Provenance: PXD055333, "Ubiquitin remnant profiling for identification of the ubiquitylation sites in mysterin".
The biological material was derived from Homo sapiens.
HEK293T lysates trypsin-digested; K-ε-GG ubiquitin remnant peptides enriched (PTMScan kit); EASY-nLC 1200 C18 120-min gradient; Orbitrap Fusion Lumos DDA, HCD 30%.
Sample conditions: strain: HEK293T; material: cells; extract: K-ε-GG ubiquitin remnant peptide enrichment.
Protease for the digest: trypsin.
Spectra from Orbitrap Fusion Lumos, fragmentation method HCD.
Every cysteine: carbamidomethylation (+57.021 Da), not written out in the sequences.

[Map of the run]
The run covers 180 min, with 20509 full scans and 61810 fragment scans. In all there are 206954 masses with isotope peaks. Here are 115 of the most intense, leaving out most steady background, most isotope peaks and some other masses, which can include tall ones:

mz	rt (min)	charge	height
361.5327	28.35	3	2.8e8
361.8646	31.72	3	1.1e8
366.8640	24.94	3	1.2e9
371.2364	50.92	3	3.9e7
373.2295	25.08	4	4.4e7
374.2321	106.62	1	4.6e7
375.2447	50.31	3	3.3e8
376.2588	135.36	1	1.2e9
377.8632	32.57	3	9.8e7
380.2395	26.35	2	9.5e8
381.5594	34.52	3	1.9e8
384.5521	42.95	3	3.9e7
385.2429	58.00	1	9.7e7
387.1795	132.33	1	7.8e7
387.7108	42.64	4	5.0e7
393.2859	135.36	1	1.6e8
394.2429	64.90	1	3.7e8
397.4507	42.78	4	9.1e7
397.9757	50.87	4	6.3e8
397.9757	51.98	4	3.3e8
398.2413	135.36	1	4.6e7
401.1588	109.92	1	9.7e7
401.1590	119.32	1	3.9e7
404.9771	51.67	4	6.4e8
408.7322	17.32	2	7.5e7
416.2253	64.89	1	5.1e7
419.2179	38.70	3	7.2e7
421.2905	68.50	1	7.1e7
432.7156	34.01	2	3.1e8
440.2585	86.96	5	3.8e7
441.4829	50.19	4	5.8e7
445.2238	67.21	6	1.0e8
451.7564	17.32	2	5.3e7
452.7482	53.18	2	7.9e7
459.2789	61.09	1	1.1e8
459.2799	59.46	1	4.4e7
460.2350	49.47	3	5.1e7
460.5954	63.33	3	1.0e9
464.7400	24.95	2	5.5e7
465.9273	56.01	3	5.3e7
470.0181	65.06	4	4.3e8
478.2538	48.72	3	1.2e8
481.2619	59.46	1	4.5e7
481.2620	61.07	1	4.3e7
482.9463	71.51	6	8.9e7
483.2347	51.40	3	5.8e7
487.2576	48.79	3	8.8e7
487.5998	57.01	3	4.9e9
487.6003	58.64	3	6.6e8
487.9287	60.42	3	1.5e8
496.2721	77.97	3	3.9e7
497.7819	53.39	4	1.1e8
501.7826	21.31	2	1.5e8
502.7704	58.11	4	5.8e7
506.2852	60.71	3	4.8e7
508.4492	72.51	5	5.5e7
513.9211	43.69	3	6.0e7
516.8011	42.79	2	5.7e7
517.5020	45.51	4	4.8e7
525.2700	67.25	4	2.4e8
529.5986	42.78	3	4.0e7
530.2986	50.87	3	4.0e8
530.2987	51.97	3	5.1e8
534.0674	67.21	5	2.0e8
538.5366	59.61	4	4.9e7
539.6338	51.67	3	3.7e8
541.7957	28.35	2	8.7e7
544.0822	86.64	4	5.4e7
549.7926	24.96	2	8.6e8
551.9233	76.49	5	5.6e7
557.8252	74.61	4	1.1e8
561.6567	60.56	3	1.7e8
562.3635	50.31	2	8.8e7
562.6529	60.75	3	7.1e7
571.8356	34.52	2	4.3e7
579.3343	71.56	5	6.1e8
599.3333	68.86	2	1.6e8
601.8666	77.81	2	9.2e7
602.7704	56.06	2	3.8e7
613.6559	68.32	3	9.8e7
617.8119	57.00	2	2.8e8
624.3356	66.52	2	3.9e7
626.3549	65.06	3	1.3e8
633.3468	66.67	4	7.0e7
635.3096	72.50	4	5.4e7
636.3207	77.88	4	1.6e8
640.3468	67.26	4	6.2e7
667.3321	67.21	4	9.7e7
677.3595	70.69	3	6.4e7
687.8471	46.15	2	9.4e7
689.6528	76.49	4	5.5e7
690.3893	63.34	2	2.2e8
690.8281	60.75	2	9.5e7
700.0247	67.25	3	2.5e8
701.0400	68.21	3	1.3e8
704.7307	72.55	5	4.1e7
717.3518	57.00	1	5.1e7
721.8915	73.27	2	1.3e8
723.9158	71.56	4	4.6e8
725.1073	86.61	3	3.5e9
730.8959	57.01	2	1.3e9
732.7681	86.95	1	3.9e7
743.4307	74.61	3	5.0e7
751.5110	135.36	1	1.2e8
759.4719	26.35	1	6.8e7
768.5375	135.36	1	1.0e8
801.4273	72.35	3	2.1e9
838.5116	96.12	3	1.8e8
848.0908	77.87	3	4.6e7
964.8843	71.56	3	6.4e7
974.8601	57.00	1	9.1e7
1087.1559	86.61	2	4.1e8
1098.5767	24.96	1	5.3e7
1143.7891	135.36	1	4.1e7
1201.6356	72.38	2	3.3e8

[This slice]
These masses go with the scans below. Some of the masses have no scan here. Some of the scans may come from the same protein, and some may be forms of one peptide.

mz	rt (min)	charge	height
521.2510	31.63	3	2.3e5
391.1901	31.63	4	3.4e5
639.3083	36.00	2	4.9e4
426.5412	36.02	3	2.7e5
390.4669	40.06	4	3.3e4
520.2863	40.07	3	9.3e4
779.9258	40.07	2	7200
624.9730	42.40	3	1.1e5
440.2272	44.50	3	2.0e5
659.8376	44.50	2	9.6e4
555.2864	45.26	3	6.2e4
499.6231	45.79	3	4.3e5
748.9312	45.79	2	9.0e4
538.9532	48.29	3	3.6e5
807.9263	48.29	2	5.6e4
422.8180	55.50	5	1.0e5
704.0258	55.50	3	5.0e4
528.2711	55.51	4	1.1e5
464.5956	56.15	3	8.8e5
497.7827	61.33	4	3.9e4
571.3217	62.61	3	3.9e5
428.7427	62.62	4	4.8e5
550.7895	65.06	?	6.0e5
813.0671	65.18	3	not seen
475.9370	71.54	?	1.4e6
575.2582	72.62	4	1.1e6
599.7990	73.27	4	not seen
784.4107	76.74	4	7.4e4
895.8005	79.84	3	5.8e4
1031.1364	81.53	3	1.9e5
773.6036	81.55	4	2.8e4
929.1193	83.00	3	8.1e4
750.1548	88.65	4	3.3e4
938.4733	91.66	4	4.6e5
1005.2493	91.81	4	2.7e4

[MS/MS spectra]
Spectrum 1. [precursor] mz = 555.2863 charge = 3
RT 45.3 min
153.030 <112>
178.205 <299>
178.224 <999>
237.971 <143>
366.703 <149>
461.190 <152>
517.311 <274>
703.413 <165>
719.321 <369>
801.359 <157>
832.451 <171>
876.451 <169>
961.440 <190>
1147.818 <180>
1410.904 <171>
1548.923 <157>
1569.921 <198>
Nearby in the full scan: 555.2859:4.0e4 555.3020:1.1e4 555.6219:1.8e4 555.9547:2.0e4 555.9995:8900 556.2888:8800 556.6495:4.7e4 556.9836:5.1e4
Matches: {"RLDSSCLESVK(gg)QK": 0.85}
From: Denticleless protein homolog (DTL, Q9NZJ0)
What each peak is:
153.030 <112> <?>
178.205 <299> <?>
178.224 <999> <?>
237.971 <143> <?>
366.703 <149> <?>
461.190 <152> <?>
517.311 <274> <y3>
703.413 <165> <y5>
719.321 <369> <b6>
801.359 <157> <?>
832.451 <171> <y6>
876.451 <169> <?>
961.440 <190> <b8>
1147.818 <180> <?>
1410.904 <171> <?>
1548.923 <157> <?>
1569.921 <198> <?>

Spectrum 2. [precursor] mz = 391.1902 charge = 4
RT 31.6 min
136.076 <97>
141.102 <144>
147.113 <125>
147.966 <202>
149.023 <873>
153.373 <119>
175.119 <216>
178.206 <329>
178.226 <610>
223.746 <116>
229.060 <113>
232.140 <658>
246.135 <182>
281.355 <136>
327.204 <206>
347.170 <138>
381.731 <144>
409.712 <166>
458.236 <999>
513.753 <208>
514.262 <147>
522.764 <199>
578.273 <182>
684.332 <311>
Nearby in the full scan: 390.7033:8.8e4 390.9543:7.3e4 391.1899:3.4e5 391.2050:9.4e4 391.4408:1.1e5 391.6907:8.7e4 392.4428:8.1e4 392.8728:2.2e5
Matches: {"M(ox)K(gg)QEPVRTDDGR": 0.99}
From: Rho-related GTP-binding protein RhoB (RHOB, P62745)
What each peak is:
136.076 <97> <?>
141.102 <144> <?>
147.113 <125> <?>
147.966 <202> <?>
149.023 <873> <?>
153.373 <119> <?>
175.119 <216> <y1>
178.206 <329> <?>
178.226 <610> <?>
223.746 <116> <?>
229.060 <113> <?>
232.140 <658> <y2>
246.135 <182> <?>
281.355 <136> <?>
327.204 <206> <?>
347.170 <138> <y3>
381.731 <144> <?>
409.712 <166> <y7++>
458.236 <999> <y8++>
513.753 <208> <y9-H2O++>
514.262 <147> <?>
522.764 <199> <y9++>
578.273 <182> <y10-NH3++>
684.332 <311> <internal-PVRTDD>

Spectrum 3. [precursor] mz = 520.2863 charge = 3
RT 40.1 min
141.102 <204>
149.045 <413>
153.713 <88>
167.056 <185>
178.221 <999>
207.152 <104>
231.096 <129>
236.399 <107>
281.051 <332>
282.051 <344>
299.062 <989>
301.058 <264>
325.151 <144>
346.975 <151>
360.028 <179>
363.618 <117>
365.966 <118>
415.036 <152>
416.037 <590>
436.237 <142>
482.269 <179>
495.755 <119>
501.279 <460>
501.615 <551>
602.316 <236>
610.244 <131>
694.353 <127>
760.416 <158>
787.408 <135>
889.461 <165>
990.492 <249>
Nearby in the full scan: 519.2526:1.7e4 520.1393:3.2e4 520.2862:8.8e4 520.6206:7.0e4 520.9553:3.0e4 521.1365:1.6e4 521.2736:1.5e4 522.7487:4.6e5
Matches: {"K(gg)LNVTEQEKIDK": 0.90}
From: Alpha-enolase (ENO1, P06733)
What each peak is:
141.102 <204> <?>
149.045 <413> <?>
153.713 <88> <?>
167.056 <185> <?>
178.221 <999> <?>
207.152 <104> <?>
231.096 <129> <?>
236.399 <107> <?>
281.051 <332> <?>
282.051 <344> <?>
299.062 <989> <?>
301.058 <264> <?>
325.151 <144> <?>
346.975 <151> <?>
360.028 <179> <?>
363.618 <117> <?>
365.966 <118> <?>
415.036 <152> <?>
416.037 <590> <?>
436.237 <142> <y7-H2O++>
482.269 <179> <?>
495.755 <119> <y8++>
501.279 <460> <?>
501.615 <551> <?>
602.316 <236> <y10++>
610.244 <131> <?>
694.353 <127> <?>
760.416 <158> <y6>
787.408 <135> <?>
889.461 <165> <y7>
990.492 <249> <y8>

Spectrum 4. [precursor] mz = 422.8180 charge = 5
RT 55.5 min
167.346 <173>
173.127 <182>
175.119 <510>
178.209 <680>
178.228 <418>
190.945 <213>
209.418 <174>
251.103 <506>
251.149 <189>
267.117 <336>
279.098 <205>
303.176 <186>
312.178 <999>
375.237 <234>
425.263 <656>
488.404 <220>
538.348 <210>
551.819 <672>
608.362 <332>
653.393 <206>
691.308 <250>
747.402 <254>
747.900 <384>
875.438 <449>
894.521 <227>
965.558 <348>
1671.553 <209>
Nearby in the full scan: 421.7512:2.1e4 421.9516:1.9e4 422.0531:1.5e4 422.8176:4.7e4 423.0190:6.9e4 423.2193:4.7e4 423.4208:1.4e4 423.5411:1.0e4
Matches: {"QTAQGMDYLHAK(gg)NIIHR": 0.99}
From: Serine/threonine-protein kinase A-Raf (ARAF, P10398) (or a close relative)
What each peak is:
167.346 <173> <?>
173.127 <182> <?>
175.119 <510> <y1>
178.209 <680> <?>
178.228 <418> <?>
190.945 <213> <?>
209.418 <174> <?>
251.103 <506> <internal-DY-CO>
251.149 <189> <internal-LH>
267.117 <336> <?>
279.098 <205> <internal-DY>
303.176 <186> <?>
312.178 <999> <y2>
375.237 <234> <?>
425.263 <656> <y3>
488.404 <220> <?>
538.348 <210> <y4>
551.819 <672> <y8++>
608.362 <332> <y9++>
653.393 <206> <?>
691.308 <250> <?>
747.402 <254> <y11++>
747.900 <384> <y11++ M+1>
875.438 <449> <?>
894.521 <227> <y6>
965.558 <348> <y7>
1671.553 <209> <?>

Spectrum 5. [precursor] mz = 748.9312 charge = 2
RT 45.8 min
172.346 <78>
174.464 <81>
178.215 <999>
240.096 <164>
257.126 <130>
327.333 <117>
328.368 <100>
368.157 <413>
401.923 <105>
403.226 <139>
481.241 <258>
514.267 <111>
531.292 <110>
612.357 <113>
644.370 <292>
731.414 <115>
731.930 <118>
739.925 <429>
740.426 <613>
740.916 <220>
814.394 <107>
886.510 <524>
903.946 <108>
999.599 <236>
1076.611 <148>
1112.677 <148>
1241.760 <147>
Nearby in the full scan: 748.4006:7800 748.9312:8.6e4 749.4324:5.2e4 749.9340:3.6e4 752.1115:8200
Matches: {"QQQLLK(gg)LQQQK": 0.99}
From: Dual E2 ubiquitin-conjugating enzyme/E3 ubiquitin-protein ligase BIRC6 (BIRC6, Q9NR09)
What each peak is:
172.346 <78> <?>
174.464 <81> <?>
178.215 <999> <?>
240.096 <164> <b2-NH3>
257.126 <130> <b2>
327.333 <117> <?>
328.368 <100> <?>
368.157 <413> <b3-NH3>
401.923 <105> <?>
403.226 <139> <y3>
481.241 <258> <b4-NH3>
514.267 <111> <y4-NH3>
531.292 <110> <y4>
612.357 <113> <y9-NH3++>
644.370 <292> <y5>
731.414 <115> <?>
731.930 <118> <?>
739.925 <429> <precursor-H2O++>
740.426 <613> <precursor-NH3++>
740.916 <220> <?>
814.394 <107> <?>
886.510 <524> <y6>
903.946 <108> <?>
999.599 <236> <y7>
1076.611 <148> <b8-H2O>
1112.677 <148> <y8>
1241.760 <147> <?>

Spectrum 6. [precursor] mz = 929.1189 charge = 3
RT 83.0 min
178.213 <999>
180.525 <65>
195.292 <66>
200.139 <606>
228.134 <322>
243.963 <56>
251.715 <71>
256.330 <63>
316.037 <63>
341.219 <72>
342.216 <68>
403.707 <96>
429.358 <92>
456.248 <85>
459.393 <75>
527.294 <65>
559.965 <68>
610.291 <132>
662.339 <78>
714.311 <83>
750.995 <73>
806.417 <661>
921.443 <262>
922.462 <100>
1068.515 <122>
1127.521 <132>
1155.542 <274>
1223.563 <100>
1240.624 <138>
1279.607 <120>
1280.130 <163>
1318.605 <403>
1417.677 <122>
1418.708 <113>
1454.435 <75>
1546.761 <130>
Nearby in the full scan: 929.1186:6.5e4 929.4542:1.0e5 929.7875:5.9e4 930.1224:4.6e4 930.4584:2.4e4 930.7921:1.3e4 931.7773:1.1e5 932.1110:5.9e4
Matches: {"NIIGGLDEEGK(gg)GAVYSFDPVGSYQR": 0.90}
From: Proteasome subunit beta type-1 (PSMB1, P20618)
What each peak is:
178.213 <999> <?>
180.525 <65> <?>
195.292 <66> <?>
200.139 <606> <a2>
228.134 <322> <b2>
243.963 <56> <?>
251.715 <71> <?>
256.330 <63> <?>
316.037 <63> <?>
341.219 <72> <b3>
342.216 <68> <?>
403.707 <96> <y7++>
429.358 <92> <?>
456.248 <85> <?>
459.393 <75> <?>
527.294 <65> <?>
559.965 <68> <?>
610.291 <132> <y5>
662.339 <78> <?>
714.311 <83> <?>
750.995 <73> <?>
806.417 <661> <y7>
921.443 <262> <y8>
922.462 <100> <?>
1068.515 <122> <y9>
1127.521 <132> <?>
1155.542 <274> <y10>
1223.563 <100> <?>
1240.624 <138> <b11>
1279.607 <120> <y23++>
1280.130 <163> <?>
1318.605 <403> <y11>
1417.677 <122> <y12>
1418.708 <113> <?>
1454.435 <75> <?>
1546.761 <130> <?>

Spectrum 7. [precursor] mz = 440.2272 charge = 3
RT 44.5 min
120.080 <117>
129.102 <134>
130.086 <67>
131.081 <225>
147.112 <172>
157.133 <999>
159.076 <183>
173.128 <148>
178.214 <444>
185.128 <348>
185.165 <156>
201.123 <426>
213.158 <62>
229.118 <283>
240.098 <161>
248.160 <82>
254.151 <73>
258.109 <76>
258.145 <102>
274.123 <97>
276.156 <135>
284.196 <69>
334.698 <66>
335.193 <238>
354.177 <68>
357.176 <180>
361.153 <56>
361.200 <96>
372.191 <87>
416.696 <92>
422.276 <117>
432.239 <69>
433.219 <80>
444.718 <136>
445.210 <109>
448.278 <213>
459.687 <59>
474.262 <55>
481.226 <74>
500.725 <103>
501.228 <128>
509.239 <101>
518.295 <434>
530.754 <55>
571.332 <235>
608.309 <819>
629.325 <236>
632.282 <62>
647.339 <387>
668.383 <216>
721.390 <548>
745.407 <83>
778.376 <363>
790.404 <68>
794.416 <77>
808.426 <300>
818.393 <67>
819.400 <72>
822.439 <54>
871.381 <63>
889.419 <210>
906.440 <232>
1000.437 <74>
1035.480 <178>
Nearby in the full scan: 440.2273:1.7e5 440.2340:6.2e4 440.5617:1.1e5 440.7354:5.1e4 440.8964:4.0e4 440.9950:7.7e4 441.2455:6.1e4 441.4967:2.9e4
Matches: {"ALVEQMEK(gg)EK": 0.99}
From: Dual E2 ubiquitin-conjugating enzyme/E3 ubiquitin-protein ligase BIRC6 (BIRC6, Q9NR09)
What each peak is:
120.080 <117> <?>
129.102 <134> <y1-H2O>
130.086 <67> <y1-NH3>
131.081 <225> <?>
147.112 <172> <y1>
157.133 <999> <a2>
159.076 <183> <?>
173.128 <148> <?>
178.214 <444> <?>
185.128 <348> <b2>
185.165 <156> <?>
201.123 <426> <?>
213.158 <62> <?>
229.118 <283> <?>
240.098 <161> <?>
248.160 <82> <?>
254.151 <73> <?>
258.109 <76> <?>
258.145 <102> <y2-H2O>
274.123 <97> <?>
276.156 <135> <y2>
284.196 <69> <b3>
334.698 <66> <?>
335.193 <238> <?>
354.177 <68> <?>
357.176 <180> <internal-VEQ>
361.153 <56> <?>
361.200 <96> <?>
372.191 <87> <?>
416.696 <92> <?>
422.276 <117> <?>
432.239 <69> <?>
433.219 <80> <?>
444.718 <136> <y6-H2O++>
445.210 <109> <y6-NH3++>
448.278 <213> <?>
459.687 <59> <?>
474.262 <55> <?>
481.226 <74> <?>
500.725 <103> <?>
501.228 <128> <internal-EK(gg)E>
509.239 <101> <y7-H2O++>
518.295 <434> <y3>
530.754 <55> <?>
571.332 <235> <?>
608.309 <819> <?>
629.325 <236> <y4-H2O>
632.282 <62> <?>
647.339 <387> <y4>
668.383 <216> <?>
721.390 <548> <?>
745.407 <83> <?>
778.376 <363> <y5>
790.404 <68> <?>
794.416 <77> <?>
808.426 <300> <?>
818.393 <67> <?>
819.400 <72> <?>
822.439 <54> <?>
871.381 <63> <?>
889.419 <210> <y6-NH3>
906.440 <232> <y6>
1000.437 <74> <?>
1035.480 <178> <y7>

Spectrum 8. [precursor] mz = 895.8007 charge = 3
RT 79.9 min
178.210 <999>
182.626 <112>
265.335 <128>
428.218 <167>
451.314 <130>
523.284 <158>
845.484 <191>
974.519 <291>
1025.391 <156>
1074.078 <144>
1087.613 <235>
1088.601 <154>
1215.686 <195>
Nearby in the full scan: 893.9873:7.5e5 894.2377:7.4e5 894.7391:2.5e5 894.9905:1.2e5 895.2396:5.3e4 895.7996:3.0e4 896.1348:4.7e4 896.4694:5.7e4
Matches: {"EALNLAQMQEQTLQLEQQSK(gg)LK": 0.60}
From: ATPase family AAA domain-containing protein 3B (ATAD3B, Q5T9A4), if the peptide is right
What each peak is:
178.210 <999> <?>
182.626 <112> <?>
265.335 <128> <?>
428.218 <167> <b4>
451.314 <130> <?>
523.284 <158> <b5-H2O>
845.484 <191> <y6>
974.519 <291> <y7>
1025.391 <156> <?>
1074.078 <144> <?>
1087.613 <235> <y8>
1088.601 <154> <?>
1215.686 <195> <y9>

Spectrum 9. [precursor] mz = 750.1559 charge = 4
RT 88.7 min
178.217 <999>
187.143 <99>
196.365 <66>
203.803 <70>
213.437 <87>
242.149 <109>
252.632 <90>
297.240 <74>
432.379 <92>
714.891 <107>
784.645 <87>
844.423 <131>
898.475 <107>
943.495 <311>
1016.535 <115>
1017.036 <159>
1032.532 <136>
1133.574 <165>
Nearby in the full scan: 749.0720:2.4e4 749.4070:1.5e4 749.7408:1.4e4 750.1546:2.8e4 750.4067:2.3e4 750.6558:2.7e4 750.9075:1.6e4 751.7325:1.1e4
Matches: {"LPMLYPEVIQQVSAPVVTSTTQEK(gg)PK": 0.50, "LPMLYPEVIQQVSAPVVTSTTQEKPK(gg)": 0.05}
From: Dual E2 ubiquitin-conjugating enzyme/E3 ubiquitin-protein ligase BIRC6 (BIRC6, Q9NR09), if the peptide is right
What each peak is under the best match:
178.217 <999> <?>
187.143 <99> <?>
196.365 <66> <?>
203.803 <70> <?>
213.437 <87> <?>
242.149 <109> <?>
252.632 <90> <?>
297.240 <74> <?>
432.379 <92> <?>
714.891 <107> <y12++>
784.645 <87> <?>
844.423 <131> <b7>
898.475 <107> <y16-H2O++>
943.495 <311> <b8>
1016.535 <115> <?>
1017.036 <159> <?>
1032.532 <136> <y8>
1133.574 <165> <y9>

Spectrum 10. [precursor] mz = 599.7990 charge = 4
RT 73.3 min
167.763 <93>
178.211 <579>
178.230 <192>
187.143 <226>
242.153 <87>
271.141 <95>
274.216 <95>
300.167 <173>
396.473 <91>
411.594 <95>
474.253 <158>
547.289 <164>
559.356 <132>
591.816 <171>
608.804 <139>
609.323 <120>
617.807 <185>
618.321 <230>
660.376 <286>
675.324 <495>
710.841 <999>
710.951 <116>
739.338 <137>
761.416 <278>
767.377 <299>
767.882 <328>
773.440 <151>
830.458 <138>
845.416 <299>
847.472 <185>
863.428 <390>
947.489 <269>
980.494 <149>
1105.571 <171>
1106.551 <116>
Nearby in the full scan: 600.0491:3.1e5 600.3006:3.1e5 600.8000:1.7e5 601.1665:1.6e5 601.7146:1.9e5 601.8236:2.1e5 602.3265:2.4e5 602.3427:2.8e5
Matches: {"GK(gg)LFDSTIADEGTWTLEDRK": 0.99}
From: NudC domain-containing protein 2 (NUDCD2, Q8WVJ2)
What each peak is:
167.763 <93> <?>
178.211 <579> <?>
178.230 <192> <?>
187.143 <226> <?>
242.153 <87> <?>
271.141 <95> <?>
274.216 <95> <?>
300.167 <173> <b2>
396.473 <91> <?>
411.594 <95> <?>
474.253 <158> <y7++>
547.289 <164> <y4>
559.356 <132> <?>
591.816 <171> <?>
608.804 <139> <y10-H2O++>
609.323 <120> <?>
617.807 <185> <y10++>
618.321 <230> <?>
660.376 <286> <y5>
675.324 <495> <y11++>
710.841 <999> <y12++>
710.951 <116> <?>
739.338 <137> <?>
761.416 <278> <y6>
767.377 <299> <y13++>
767.882 <328> <y13++ M+1>
773.440 <151> <?>
830.458 <138> <?>
845.416 <299> <b7-H2O>
847.472 <185> <?>
863.428 <390> <b7>
947.489 <269> <y7>
980.494 <149> <?>
1105.571 <171> <y9>
1106.551 <116> <?>

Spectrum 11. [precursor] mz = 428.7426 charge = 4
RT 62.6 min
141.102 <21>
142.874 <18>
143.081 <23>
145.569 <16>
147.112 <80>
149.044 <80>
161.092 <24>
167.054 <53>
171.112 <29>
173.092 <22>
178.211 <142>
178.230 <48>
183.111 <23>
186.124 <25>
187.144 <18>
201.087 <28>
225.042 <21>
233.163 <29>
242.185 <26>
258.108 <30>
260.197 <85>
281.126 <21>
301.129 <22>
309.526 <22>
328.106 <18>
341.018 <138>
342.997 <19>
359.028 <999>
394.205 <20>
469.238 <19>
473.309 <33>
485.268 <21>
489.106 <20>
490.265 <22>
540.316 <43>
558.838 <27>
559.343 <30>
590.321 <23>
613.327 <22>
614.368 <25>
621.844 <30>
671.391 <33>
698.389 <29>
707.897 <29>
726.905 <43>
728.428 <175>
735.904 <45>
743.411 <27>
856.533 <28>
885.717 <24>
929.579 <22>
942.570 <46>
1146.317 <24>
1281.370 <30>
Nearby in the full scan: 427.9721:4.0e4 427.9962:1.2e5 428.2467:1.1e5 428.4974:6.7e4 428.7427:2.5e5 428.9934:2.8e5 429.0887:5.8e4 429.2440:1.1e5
Matches: {"IGAEVYHNLK(gg)NVIK": 0.99}
From: Alpha-enolase (ENO1, P06733)
What each peak is:
141.102 <21> <?>
142.874 <18> <?>
143.081 <23> <?>
145.569 <16> <?>
147.112 <80> <y1>
149.044 <80> <?>
161.092 <24> <?>
167.054 <53> <?>
171.112 <29> <b2>
173.092 <22> <?>
178.211 <142> <?>
178.230 <48> <?>
183.111 <23> <?>
186.124 <25> <?>
187.144 <18> <?>
201.087 <28> <?>
225.042 <21> <?>
233.163 <29> <?>
242.185 <26> <y2-H2O>
258.108 <30> <?>
260.197 <85> <y2>
281.126 <21> <?>
301.129 <22> <?>
309.526 <22> <?>
328.106 <18> <?>
341.018 <138> <?>
342.997 <19> <?>
359.028 <999> <?>
394.205 <20> <?>
469.238 <19> <?>
473.309 <33> <y4>
485.268 <21> <?>
489.106 <20> <?>
490.265 <22> <?>
540.316 <43> <y8++>
558.838 <27> <?>
559.343 <30> <?>
590.321 <23> <?>
613.327 <22> <y9-NH3++>
614.368 <25> <?>
621.844 <30> <y9++>
671.391 <33> <y10++>
698.389 <29> <?>
707.897 <29> <?>
726.905 <43> <y11-H2O++>
728.428 <175> <?>
735.904 <45> <y11++>
743.411 <27> <?>
856.533 <28> <?>
885.717 <24> <?>
929.579 <22> <?>
942.570 <46> <y7>
1146.317 <24> <?>
1281.370 <30> <?>

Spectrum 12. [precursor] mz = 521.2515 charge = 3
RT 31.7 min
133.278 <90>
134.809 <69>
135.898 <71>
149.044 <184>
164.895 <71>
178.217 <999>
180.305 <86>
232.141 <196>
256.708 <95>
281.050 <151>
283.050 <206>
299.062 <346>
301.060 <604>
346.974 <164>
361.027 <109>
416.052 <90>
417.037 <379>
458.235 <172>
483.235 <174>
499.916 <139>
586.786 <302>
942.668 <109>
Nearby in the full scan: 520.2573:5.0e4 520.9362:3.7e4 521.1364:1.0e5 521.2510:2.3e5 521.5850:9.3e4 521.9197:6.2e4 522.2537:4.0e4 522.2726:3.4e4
Matches: {"M(ox)K(gg)QEPVRTDDGR": 0.90}
From: Rho-related GTP-binding protein RhoB (RHOB, P62745)
What each peak is:
133.278 <90> <?>
134.809 <69> <?>
135.898 <71> <?>
149.044 <184> <?>
164.895 <71> <?>
178.217 <999> <?>
180.305 <86> <?>
232.141 <196> <y2>
256.708 <95> <?>
281.050 <151> <?>
283.050 <206> <?>
299.062 <346> <?>
301.060 <604> <?>
346.974 <164> <?>
361.027 <109> <?>
416.052 <90> <?>
417.037 <379> <?>
458.235 <172> <y8++>
483.235 <174> <?>
499.916 <139> <precursor-CH4SO+++>
586.786 <302> <y10++>
942.668 <109> <?>

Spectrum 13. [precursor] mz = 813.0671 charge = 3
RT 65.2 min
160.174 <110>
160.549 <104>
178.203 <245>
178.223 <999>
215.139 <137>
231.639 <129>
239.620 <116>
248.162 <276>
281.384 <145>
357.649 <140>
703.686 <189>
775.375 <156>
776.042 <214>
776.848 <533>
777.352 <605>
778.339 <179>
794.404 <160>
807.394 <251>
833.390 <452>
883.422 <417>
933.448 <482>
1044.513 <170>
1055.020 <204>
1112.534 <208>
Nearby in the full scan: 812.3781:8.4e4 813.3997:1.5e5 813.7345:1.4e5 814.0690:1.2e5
Matches: {"LTDK(gg)TVIGCSGFHGDCLTLTK": 0.90}
From: Proteasome subunit beta type-1 (PSMB1, P20618)
What each peak is:
160.174 <110> <?>
160.549 <104> <?>
178.203 <245> <?>
178.223 <999> <?>
215.139 <137> <b2>
231.639 <129> <?>
239.620 <116> <?>
248.162 <276> <y2>
281.384 <145> <?>
357.649 <140> <?>
703.686 <189> <?>
775.375 <156> <y20+++>
776.042 <214> <?>
776.848 <533> <y14++>
777.352 <605> <y14++ M+1>
778.339 <179> <?>
794.404 <160> <?>
807.394 <251> <precursor-NH3+++>
833.390 <452> <y15++>
883.422 <417> <?>
933.448 <482> <y17++>
1044.513 <170> <y9>
1055.020 <204> <?>
1112.534 <208> <?>

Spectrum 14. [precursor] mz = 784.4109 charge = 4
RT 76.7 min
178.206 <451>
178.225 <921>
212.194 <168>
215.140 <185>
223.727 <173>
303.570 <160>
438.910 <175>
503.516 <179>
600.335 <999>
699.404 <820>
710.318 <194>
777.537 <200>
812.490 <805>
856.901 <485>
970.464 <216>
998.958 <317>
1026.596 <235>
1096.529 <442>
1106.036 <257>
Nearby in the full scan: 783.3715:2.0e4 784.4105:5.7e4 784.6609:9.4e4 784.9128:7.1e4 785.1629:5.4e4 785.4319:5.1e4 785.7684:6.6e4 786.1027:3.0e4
Matches: {"ENVKTGVK(gg)PDASDQEPEGLTLLVPDIQK": 0.30, "ENVK(gg)TGVKPDASDQEPEGLTLLVPDIQK": 0.25}
From: Dual E2 ubiquitin-conjugating enzyme/E3 ubiquitin-protein ligase BIRC6 (BIRC6, Q9NR09), if the peptide is right
What each peak is under the best match:
178.206 <451> <?>
178.225 <921> <?>
212.194 <168> <?>
215.140 <185> <internal-LT>
223.727 <173> <?>
303.570 <160> <?>
438.910 <175> <?>
503.516 <179> <?>
600.335 <999> <y5>
699.404 <820> <y6>
710.318 <194> <?>
777.537 <200> <?>
812.490 <805> <y7>
856.901 <485> <b15++>
970.464 <216> <?>
998.958 <317> <?>
1026.596 <235> <?>
1096.529 <442> <b20-H2O++>
1106.036 <257> <?>

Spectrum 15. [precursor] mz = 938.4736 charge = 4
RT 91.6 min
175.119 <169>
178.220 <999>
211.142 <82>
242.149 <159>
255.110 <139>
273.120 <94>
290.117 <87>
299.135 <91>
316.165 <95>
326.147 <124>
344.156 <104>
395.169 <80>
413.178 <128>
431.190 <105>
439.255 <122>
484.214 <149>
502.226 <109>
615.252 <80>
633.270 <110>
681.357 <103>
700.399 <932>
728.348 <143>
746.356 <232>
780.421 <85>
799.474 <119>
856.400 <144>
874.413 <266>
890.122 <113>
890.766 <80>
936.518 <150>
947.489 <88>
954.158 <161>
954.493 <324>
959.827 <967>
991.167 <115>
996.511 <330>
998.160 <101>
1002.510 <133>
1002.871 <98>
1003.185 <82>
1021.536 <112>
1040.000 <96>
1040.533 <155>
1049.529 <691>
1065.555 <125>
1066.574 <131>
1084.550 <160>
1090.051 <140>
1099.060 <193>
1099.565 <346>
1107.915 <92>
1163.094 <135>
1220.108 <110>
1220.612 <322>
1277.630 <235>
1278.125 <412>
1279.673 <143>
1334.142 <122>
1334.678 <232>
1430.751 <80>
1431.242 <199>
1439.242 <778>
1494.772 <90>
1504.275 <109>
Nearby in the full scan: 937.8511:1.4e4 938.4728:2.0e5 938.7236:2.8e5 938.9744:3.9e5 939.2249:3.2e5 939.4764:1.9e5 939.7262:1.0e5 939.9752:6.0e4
Matches: {"AGGSASAMLQPLLDNQVGFK(gg)NMQNVEHVPLSLDR": 0.99}
From: Proteasome subunit beta type-1 (PSMB1, P20618)
What each peak is:
175.119 <169> <y1>
178.220 <999> <?>
211.142 <82> <?>
242.149 <159> <internal-LQ>
255.110 <139> <b4-H2O>
273.120 <94> <b4>
290.117 <87> <internal-SAM>
299.135 <91> <?>
316.165 <95> <a5>
326.147 <124> <b5-H2O>
344.156 <104> <b5>
395.169 <80> <?>
413.178 <128> <b6-H2O>
431.190 <105> <b6>
439.255 <122> <internal-PLLD>
484.214 <149> <b7-H2O>
502.226 <109> <b7>
615.252 <80> <b8-H2O>
633.270 <110> <b8>
681.357 <103> <internal-PLLDNQ>
700.399 <932> <y6>
728.348 <143> <b9-H2O>
746.356 <232> <b9>
780.421 <85> <?>
799.474 <119> <y7>
856.400 <144> <b10-H2O>
874.413 <266> <b10>
890.122 <113> <?>
890.766 <80> <?>
936.518 <150> <y8>
947.489 <88> <y15++>
954.158 <161> <?>
954.493 <324> <?>
959.827 <967> <y24+++>
991.167 <115> <?>
996.511 <330> <?>
998.160 <101> <?>
1002.510 <133> <y25+++>
1002.871 <98> <?>
1003.185 <82> <?>
1021.536 <112> <?>
1040.000 <96> <?>
1040.533 <155> <y17-H2O++>
1049.529 <691> <y17++>
1065.555 <125> <y9>
1066.574 <131> <?>
1084.550 <160> <b12>
1090.051 <140> <y18-H2O++>
1099.060 <193> <y18++>
1099.565 <346> <y18++ M+1>
1107.915 <92> <?>
1163.094 <135> <y19++>
1220.108 <110> <y20++>
1220.612 <322> <?>
1277.630 <235> <y21++>
1278.125 <412> <y21++ M+1>
1279.673 <143> <?>
1334.142 <122> <?>
1334.678 <232> <?>
1430.751 <80> <?>
1431.242 <199> <?>
1439.242 <778> <y24++>
1494.772 <90> <y25-NH3++>
1504.275 <109> <?>

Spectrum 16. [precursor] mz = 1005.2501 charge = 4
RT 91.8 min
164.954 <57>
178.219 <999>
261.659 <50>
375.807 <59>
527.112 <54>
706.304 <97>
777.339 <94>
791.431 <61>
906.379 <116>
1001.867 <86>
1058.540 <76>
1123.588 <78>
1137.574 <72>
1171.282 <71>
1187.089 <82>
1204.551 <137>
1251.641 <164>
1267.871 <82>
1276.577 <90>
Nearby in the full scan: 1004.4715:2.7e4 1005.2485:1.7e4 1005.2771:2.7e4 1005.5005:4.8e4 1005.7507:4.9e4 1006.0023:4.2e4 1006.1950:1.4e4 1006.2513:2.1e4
Matches: {"EVAQSLLNAK(gg)EQVHQGGVELQQLEAGLQEAGEEDTR": 0.60}
From: Kinetochore protein Spc24 (SPC24, Q8NBT2), if the peptide is right
What each peak is:
164.954 <57> <?>
178.219 <999> <?>
261.659 <50> <?>
375.807 <59> <?>
527.112 <54> <?>
706.304 <97> <y6>
777.339 <94> <y7>
791.431 <61> <?>
906.379 <116> <y8>
1001.867 <86> <?>
1058.540 <76> <?>
1123.588 <78> <?>
1137.574 <72> <?>
1171.282 <71> <?>
1187.089 <82> <?>
1204.551 <137> <y11>
1251.641 <164> <?>
1267.871 <82> <?>
1276.577 <90> <?>

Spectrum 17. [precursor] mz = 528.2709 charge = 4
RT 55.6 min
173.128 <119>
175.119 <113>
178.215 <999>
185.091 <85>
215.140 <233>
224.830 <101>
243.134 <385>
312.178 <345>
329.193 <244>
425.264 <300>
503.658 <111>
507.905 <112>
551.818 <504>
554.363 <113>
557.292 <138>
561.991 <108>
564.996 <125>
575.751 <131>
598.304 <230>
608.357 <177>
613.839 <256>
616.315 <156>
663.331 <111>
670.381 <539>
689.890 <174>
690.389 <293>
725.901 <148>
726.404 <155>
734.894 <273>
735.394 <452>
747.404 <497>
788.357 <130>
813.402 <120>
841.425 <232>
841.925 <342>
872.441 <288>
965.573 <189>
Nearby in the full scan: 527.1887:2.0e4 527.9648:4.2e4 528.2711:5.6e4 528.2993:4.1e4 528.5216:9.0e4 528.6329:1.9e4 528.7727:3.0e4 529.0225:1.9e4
The same neutral mass as scan 4, at another charge and at about the same time. Shared peaks include that scan's y1, y2, y3, y7, y8++, y9++ and y11++.
Matches: {"QTAQGMDYLHAK(gg)NIIHR": 0.99}
From: Serine/threonine-protein kinase A-Raf (ARAF, P10398) (or a close relative)
What each peak is:
173.128 <119> <?>
175.119 <113> <y1>
178.215 <999> <?>
185.091 <85> <?>
215.140 <233> <?>
224.830 <101> <?>
243.134 <385> <?>
312.178 <345> <y2>
329.193 <244> <?>
425.264 <300> <y3>
503.658 <111> <?>
507.905 <112> <?>
551.818 <504> <y8++>
554.363 <113> <?>
557.292 <138> <?>
561.991 <108> <?>
564.996 <125> <?>
575.751 <131> <?>
598.304 <230> <?>
608.357 <177> <y9++>
613.839 <256> <?>
616.315 <156> <?>
663.331 <111> <?>
670.381 <539> <?>
689.890 <174> <y10++>
690.389 <293> <y10++ M+1>
725.901 <148> <?>
726.404 <155> <?>
734.894 <273> <?>
735.394 <452> <?>
747.404 <497> <y11++>
788.357 <130> <?>
813.402 <120> <?>
841.425 <232> <y13++>
841.925 <342> <y13++ M+1>
872.441 <288> <?>
965.573 <189> <y7>

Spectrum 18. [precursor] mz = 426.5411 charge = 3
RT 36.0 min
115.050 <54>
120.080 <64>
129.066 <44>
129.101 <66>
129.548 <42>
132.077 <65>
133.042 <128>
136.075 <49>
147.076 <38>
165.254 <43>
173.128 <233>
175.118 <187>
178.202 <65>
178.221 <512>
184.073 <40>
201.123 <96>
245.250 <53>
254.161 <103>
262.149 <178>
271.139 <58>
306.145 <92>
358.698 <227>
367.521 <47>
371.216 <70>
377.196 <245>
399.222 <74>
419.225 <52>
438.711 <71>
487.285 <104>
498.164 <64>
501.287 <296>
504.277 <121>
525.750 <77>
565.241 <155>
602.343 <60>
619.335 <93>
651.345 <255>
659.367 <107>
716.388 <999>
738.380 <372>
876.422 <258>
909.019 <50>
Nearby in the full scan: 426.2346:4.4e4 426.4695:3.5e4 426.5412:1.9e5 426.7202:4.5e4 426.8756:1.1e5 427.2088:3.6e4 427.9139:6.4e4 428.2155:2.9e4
Matches: {"ISSNCPK(gg)AMR": 0.99}
From: Serine/threonine-protein kinase A-Raf (ARAF, P10398)
What each peak is:
115.050 <54> <?>
120.080 <64> <?>
129.066 <44> <?>
129.101 <66> <?>
129.548 <42> <?>
132.077 <65> <?>
133.042 <128> <immonium C(cam)>
136.075 <49> <?>
147.076 <38> <?>
165.254 <43> <?>
173.128 <233> <a2>
175.118 <187> <y1>
178.202 <65> <?>
178.221 <512> <?>
184.073 <40> <?>
201.123 <96> <b2>
245.250 <53> <?>
254.161 <103> <?>
262.149 <178> <?>
271.139 <58> <?>
306.145 <92> <?>
358.698 <227> <y5++>
367.521 <47> <?>
371.216 <70> <?>
377.196 <245> <y3>
399.222 <74> <?>
419.225 <52> <?>
438.711 <71> <y6++>
487.285 <104> <?>
498.164 <64> <?>
501.287 <296> <?>
504.277 <121> <?>
525.750 <77> <?>
565.241 <155> <?>
602.343 <60> <?>
619.335 <93> <y4>
651.345 <255> <?>
659.367 <107> <?>
716.388 <999> <y5>
738.380 <372> <?>
876.422 <258> <y6>
909.019 <50> <?>

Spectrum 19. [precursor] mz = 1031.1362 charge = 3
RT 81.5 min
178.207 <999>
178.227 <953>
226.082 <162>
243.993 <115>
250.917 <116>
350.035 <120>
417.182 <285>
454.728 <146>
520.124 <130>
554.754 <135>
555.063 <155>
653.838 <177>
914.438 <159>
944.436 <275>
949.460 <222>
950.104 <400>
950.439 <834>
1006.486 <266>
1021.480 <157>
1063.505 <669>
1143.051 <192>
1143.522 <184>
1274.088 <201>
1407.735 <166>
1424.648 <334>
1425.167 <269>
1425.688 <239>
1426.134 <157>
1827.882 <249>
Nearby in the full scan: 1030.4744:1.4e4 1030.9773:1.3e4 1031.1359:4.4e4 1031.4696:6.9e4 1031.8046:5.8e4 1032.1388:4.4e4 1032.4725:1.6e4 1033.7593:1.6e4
Matches: {"ENPGFDFSGAEISGNYTK(gg)GGPDFSNLEK": 0.90}
From: NudC domain-containing protein 2 (NUDCD2, Q8WVJ2)
What each peak is:
178.207 <999> <?>
178.227 <953> <?>
226.082 <162> <b2-H2O>
243.993 <115> <?>
250.917 <116> <?>
350.035 <120> <?>
417.182 <285> <?>
454.728 <146> <?>
520.124 <130> <?>
554.754 <135> <?>
555.063 <155> <?>
653.838 <177> <?>
914.438 <159> <y16++>
944.436 <275> <?>
949.460 <222> <y8>
950.104 <400> <y26+++>
950.439 <834> <y26+++ M+1>
1006.486 <266> <y9>
1021.480 <157> <?>
1063.505 <669> <y10>
1143.051 <192> <y21++>
1143.522 <184> <?>
1274.088 <201> <y23++>
1407.735 <166> <?>
1424.648 <334> <y26++>
1425.167 <269> <?>
1425.688 <239> <?>
1426.134 <157> <?>
1827.882 <249> <y16>

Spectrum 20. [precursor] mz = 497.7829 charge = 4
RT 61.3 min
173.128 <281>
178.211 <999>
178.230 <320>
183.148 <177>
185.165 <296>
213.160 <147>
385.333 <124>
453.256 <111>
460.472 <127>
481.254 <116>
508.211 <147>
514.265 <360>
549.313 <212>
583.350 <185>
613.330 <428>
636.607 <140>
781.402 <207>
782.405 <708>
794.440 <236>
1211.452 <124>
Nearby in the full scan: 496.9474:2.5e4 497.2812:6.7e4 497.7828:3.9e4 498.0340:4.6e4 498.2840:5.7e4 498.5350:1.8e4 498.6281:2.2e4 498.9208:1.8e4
Matches: {"LVVLM(ox)TSSELNVLTPSLR": 0.60}
From: Importin subunit alpha-8 (KPNA7, A9QM74), if the peptide is right
What each peak is:
173.128 <281> <?>
178.211 <999> <?>
178.230 <320> <?>
183.148 <177> <?>
185.165 <296> <a2>
213.160 <147> <b2>
385.333 <124> <?>
453.256 <111> <?>
460.472 <127> <?>
481.254 <116> <?>
508.211 <147> <?>
514.265 <360> <?>
549.313 <212> <?>
583.350 <185> <?>
613.330 <428> <?>
636.607 <140> <?>
781.402 <207> <?>
782.405 <708> <y14++>
794.440 <236> <?>
1211.452 <124> <?>

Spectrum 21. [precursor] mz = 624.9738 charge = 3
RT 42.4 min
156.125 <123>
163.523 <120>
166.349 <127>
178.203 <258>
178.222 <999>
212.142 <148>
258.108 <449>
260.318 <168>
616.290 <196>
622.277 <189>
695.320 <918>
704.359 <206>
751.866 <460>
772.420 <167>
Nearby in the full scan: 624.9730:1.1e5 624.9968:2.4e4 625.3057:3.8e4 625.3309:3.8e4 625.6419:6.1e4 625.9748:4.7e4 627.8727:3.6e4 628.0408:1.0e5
Matches: {"AGELIGTCK(gg)GHQCSLK": 0.60, "AGELIGTCKGHQCSLK(gg)": 0.30}
From: Denticleless protein homolog (DTL, Q9NZJ0)
What each peak is under the best match:
156.125 <123> <?>
163.523 <120> <?>
166.349 <127> <?>
178.203 <258> <?>
178.222 <999> <?>
212.142 <148> <?>
258.108 <449> <b3>
260.318 <168> <?>
616.290 <196> <y9++>
622.277 <189> <?>
695.320 <918> <y11++>
704.359 <206> <?>
751.866 <460> <y12++>
772.420 <167> <?>

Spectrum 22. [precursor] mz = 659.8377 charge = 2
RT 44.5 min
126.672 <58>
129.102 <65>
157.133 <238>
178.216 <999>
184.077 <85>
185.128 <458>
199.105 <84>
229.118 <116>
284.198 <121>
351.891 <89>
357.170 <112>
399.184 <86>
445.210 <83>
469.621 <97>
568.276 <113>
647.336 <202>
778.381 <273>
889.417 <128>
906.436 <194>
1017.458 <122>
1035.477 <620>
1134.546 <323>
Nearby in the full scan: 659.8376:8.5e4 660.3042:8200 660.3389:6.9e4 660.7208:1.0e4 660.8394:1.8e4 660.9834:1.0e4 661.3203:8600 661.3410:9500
Same neutral mass as scan 7, at another charge and at about the same time. The peaks in common include scan 7's b2, b3, y4, y5, y6 and y7.
Matches: {"ALVEQMEK(gg)EK": 0.95}
From: Dual E2 ubiquitin-conjugating enzyme/E3 ubiquitin-protein ligase BIRC6 (BIRC6, Q9NR09)
What each peak is:
126.672 <58> <?>
129.102 <65> <y1-H2O>
157.133 <238> <a2>
178.216 <999> <?>
184.077 <85> <?>
185.128 <458> <b2>
199.105 <84> <?>
229.118 <116> <internal-VE>
284.198 <121> <b3>
351.891 <89> <?>
357.170 <112> <?>
399.184 <86> <?>
445.210 <83> <y6-NH3++>
469.621 <97> <?>
568.276 <113> <?>
647.336 <202> <y4>
778.381 <273> <y5>
889.417 <128> <y6-NH3>
906.436 <194> <y6>
1017.458 <122> <y7-H2O>
1035.477 <620> <y7>
1134.546 <323> <y8>

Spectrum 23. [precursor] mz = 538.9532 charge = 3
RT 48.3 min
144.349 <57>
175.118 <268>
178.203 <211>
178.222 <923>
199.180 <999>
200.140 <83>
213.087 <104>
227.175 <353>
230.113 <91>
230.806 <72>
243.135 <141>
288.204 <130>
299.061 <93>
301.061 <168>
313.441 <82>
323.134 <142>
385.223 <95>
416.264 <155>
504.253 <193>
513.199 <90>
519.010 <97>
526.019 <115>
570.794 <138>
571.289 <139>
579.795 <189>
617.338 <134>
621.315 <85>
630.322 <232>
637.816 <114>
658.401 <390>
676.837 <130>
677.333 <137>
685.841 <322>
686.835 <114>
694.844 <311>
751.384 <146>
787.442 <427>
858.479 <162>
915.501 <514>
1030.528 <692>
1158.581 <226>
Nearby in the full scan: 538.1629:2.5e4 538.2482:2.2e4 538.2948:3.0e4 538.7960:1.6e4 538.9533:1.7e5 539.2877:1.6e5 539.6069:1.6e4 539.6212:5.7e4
Matches: {"LLETQDGAEK(gg)QLR": 0.99}
From: Kinetochore protein Spc24 (SPC24, Q8NBT2)
What each peak is:
144.349 <57> <?>
175.118 <268> <y1>
178.203 <211> <?>
178.222 <923> <?>
199.180 <999> <a2>
200.140 <83> <?>
213.087 <104> <?>
227.175 <353> <b2>
230.113 <91> <internal-TQ>
230.806 <72> <?>
243.135 <141> <internal-LE>
288.204 <130> <y2>
299.061 <93> <?>
301.061 <168> <?>
313.441 <82> <?>
323.134 <142> <?>
385.223 <95> <y5-H2O++>
416.264 <155> <y3>
504.253 <193> <?>
513.199 <90> <?>
519.010 <97> <?>
526.019 <115> <?>
570.794 <138> <y9-H2O++>
571.289 <139> <y9-NH3++>
579.795 <189> <y9++>
617.338 <134> <?>
621.315 <85> <y10-H2O++>
630.322 <232> <y10++>
637.816 <114> <?>
658.401 <390> <y4>
676.837 <130> <?>
677.333 <137> <?>
685.841 <322> <y11-H2O++>
686.835 <114> <?>
694.844 <311> <y11++>
751.384 <146> <y12++>
787.442 <427> <y5>
858.479 <162> <y6>
915.501 <514> <y7>
1030.528 <692> <y8>
1158.581 <226> <y9>

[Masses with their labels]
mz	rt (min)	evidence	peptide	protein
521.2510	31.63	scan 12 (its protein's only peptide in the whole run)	M(ox)K(gg)QEPVRTDDGR	RHOB (rests on one peptide)
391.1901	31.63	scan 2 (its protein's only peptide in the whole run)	M(ox)K(gg)QEPVRTDDGR	RHOB (rests on one peptide)
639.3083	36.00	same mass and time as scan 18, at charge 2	ISSNCPK(gg)AMR	ARAF
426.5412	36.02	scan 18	ISSNCPK(gg)AMR	ARAF
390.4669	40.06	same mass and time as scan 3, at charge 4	K(gg)LNVTEQEKIDK	ENO1
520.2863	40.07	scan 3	K(gg)LNVTEQEKIDK	ENO1
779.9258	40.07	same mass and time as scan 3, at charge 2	K(gg)LNVTEQEKIDK	ENO1
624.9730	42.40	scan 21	AGELIGTCK(gg)GHQCSLK (site uncertain)	DTL
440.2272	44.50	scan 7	ALVEQMEK(gg)EK	BIRC6
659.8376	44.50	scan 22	ALVEQMEK(gg)EK	BIRC6
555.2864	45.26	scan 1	RLDSSCLESVK(gg)QK	DTL
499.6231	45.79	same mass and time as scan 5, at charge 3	QQQLLK(gg)LQQQK	BIRC6
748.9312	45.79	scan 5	QQQLLK(gg)LQQQK	BIRC6
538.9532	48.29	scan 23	LLETQDGAEK(gg)QLR	SPC24
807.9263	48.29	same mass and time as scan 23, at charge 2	LLETQDGAEK(gg)QLR	SPC24
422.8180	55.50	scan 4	QTAQGMDYLHAK(gg)NIIHR	ARAF (or a close relative)
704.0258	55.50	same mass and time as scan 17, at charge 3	QTAQGMDYLHAK(gg)NIIHR	ARAF (or a close relative)
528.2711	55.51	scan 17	QTAQGMDYLHAK(gg)NIIHR	ARAF (or a close relative)
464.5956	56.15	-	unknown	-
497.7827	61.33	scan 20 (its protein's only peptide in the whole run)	LVVLM(ox)TSSELNVLTPSLR (uncertain)	KPNA7, if the peptide is right (rests on one peptide)
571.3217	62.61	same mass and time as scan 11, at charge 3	IGAEVYHNLK(gg)NVIK	ENO1
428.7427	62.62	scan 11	IGAEVYHNLK(gg)NVIK	ENO1
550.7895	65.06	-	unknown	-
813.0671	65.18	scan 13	LTDK(gg)TVIGCSGFHGDCLTLTK	PSMB1
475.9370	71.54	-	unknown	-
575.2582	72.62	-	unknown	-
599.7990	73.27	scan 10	GK(gg)LFDSTIADEGTWTLEDRK	NUDCD2
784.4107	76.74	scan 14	ENVKTGVK(gg)PDASDQEPEGLTLLVPDIQK (only a guess)	BIRC6, if the peptide is right
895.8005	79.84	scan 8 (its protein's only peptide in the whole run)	EALNLAQMQEQTLQLEQQSK(gg)LK (uncertain)	ATAD3B, if the peptide is right (rests on one peptide)
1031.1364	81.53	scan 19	ENPGFDFSGAEISGNYTK(gg)GGPDFSNLEK	NUDCD2
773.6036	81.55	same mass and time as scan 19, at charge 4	ENPGFDFSGAEISGNYTK(gg)GGPDFSNLEK	NUDCD2
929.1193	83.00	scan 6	NIIGGLDEEGK(gg)GAVYSFDPVGSYQR	PSMB1
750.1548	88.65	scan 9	LPMLYPEVIQQVSAPVVTSTTQEK(gg)PK (uncertain)	BIRC6, if the peptide is right
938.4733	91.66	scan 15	AGGSASAMLQPLLDNQVGFK(gg)NMQNVEHVPLSLDR	PSMB1
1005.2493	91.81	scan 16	EVAQSLLNAK(gg)EQVHQGGVELQQLEAGLQEAGEEDTR (uncertain)	SPC24, if the peptide is right

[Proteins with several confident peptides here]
- Scans 1 and 21: 2 peptides of Denticleless protein homolog (DTL, Q9NZJ0). These scans cover residues 129-144 and 554-566 of its 730 residues.
- Scans 3 and 11: 2 peptides of Alpha-enolase (ENO1, P06733). These scans cover residues 81-92 and 184-197 of its 434 residues.
- Scans 4, 17 and 18: 2 peptides of Serine/threonine-protein kinase A-Raf (ARAF, P10398). These scans cover residues 412-428 and 534-543 of its 606 residues. 1 of the peptides could also come from a close relative.
- Scans 5, 7 and 22: 2 peptides of Dual E2 ubiquitin-conjugating enzyme/E3 ubiquitin-protein ligase BIRC6 (BIRC6, Q9NR09). These scans cover residues 1638-1648 and 2251-2260 of its 4857 residues. Scans 9 and 14 may belong here too.
- Scans 6, 13 and 15: 3 peptides of Proteasome subunit beta type-1 (PSMB1, P20618). These scans cover residues 74-94, 136-160 and 165-198 of its 241 residues.
- Scans 10 and 19: 2 peptides of NudC domain-containing protein 2 (NUDCD2, Q8WVJ2). These scans cover residues 64-83 and 130-157 of its 157 residues.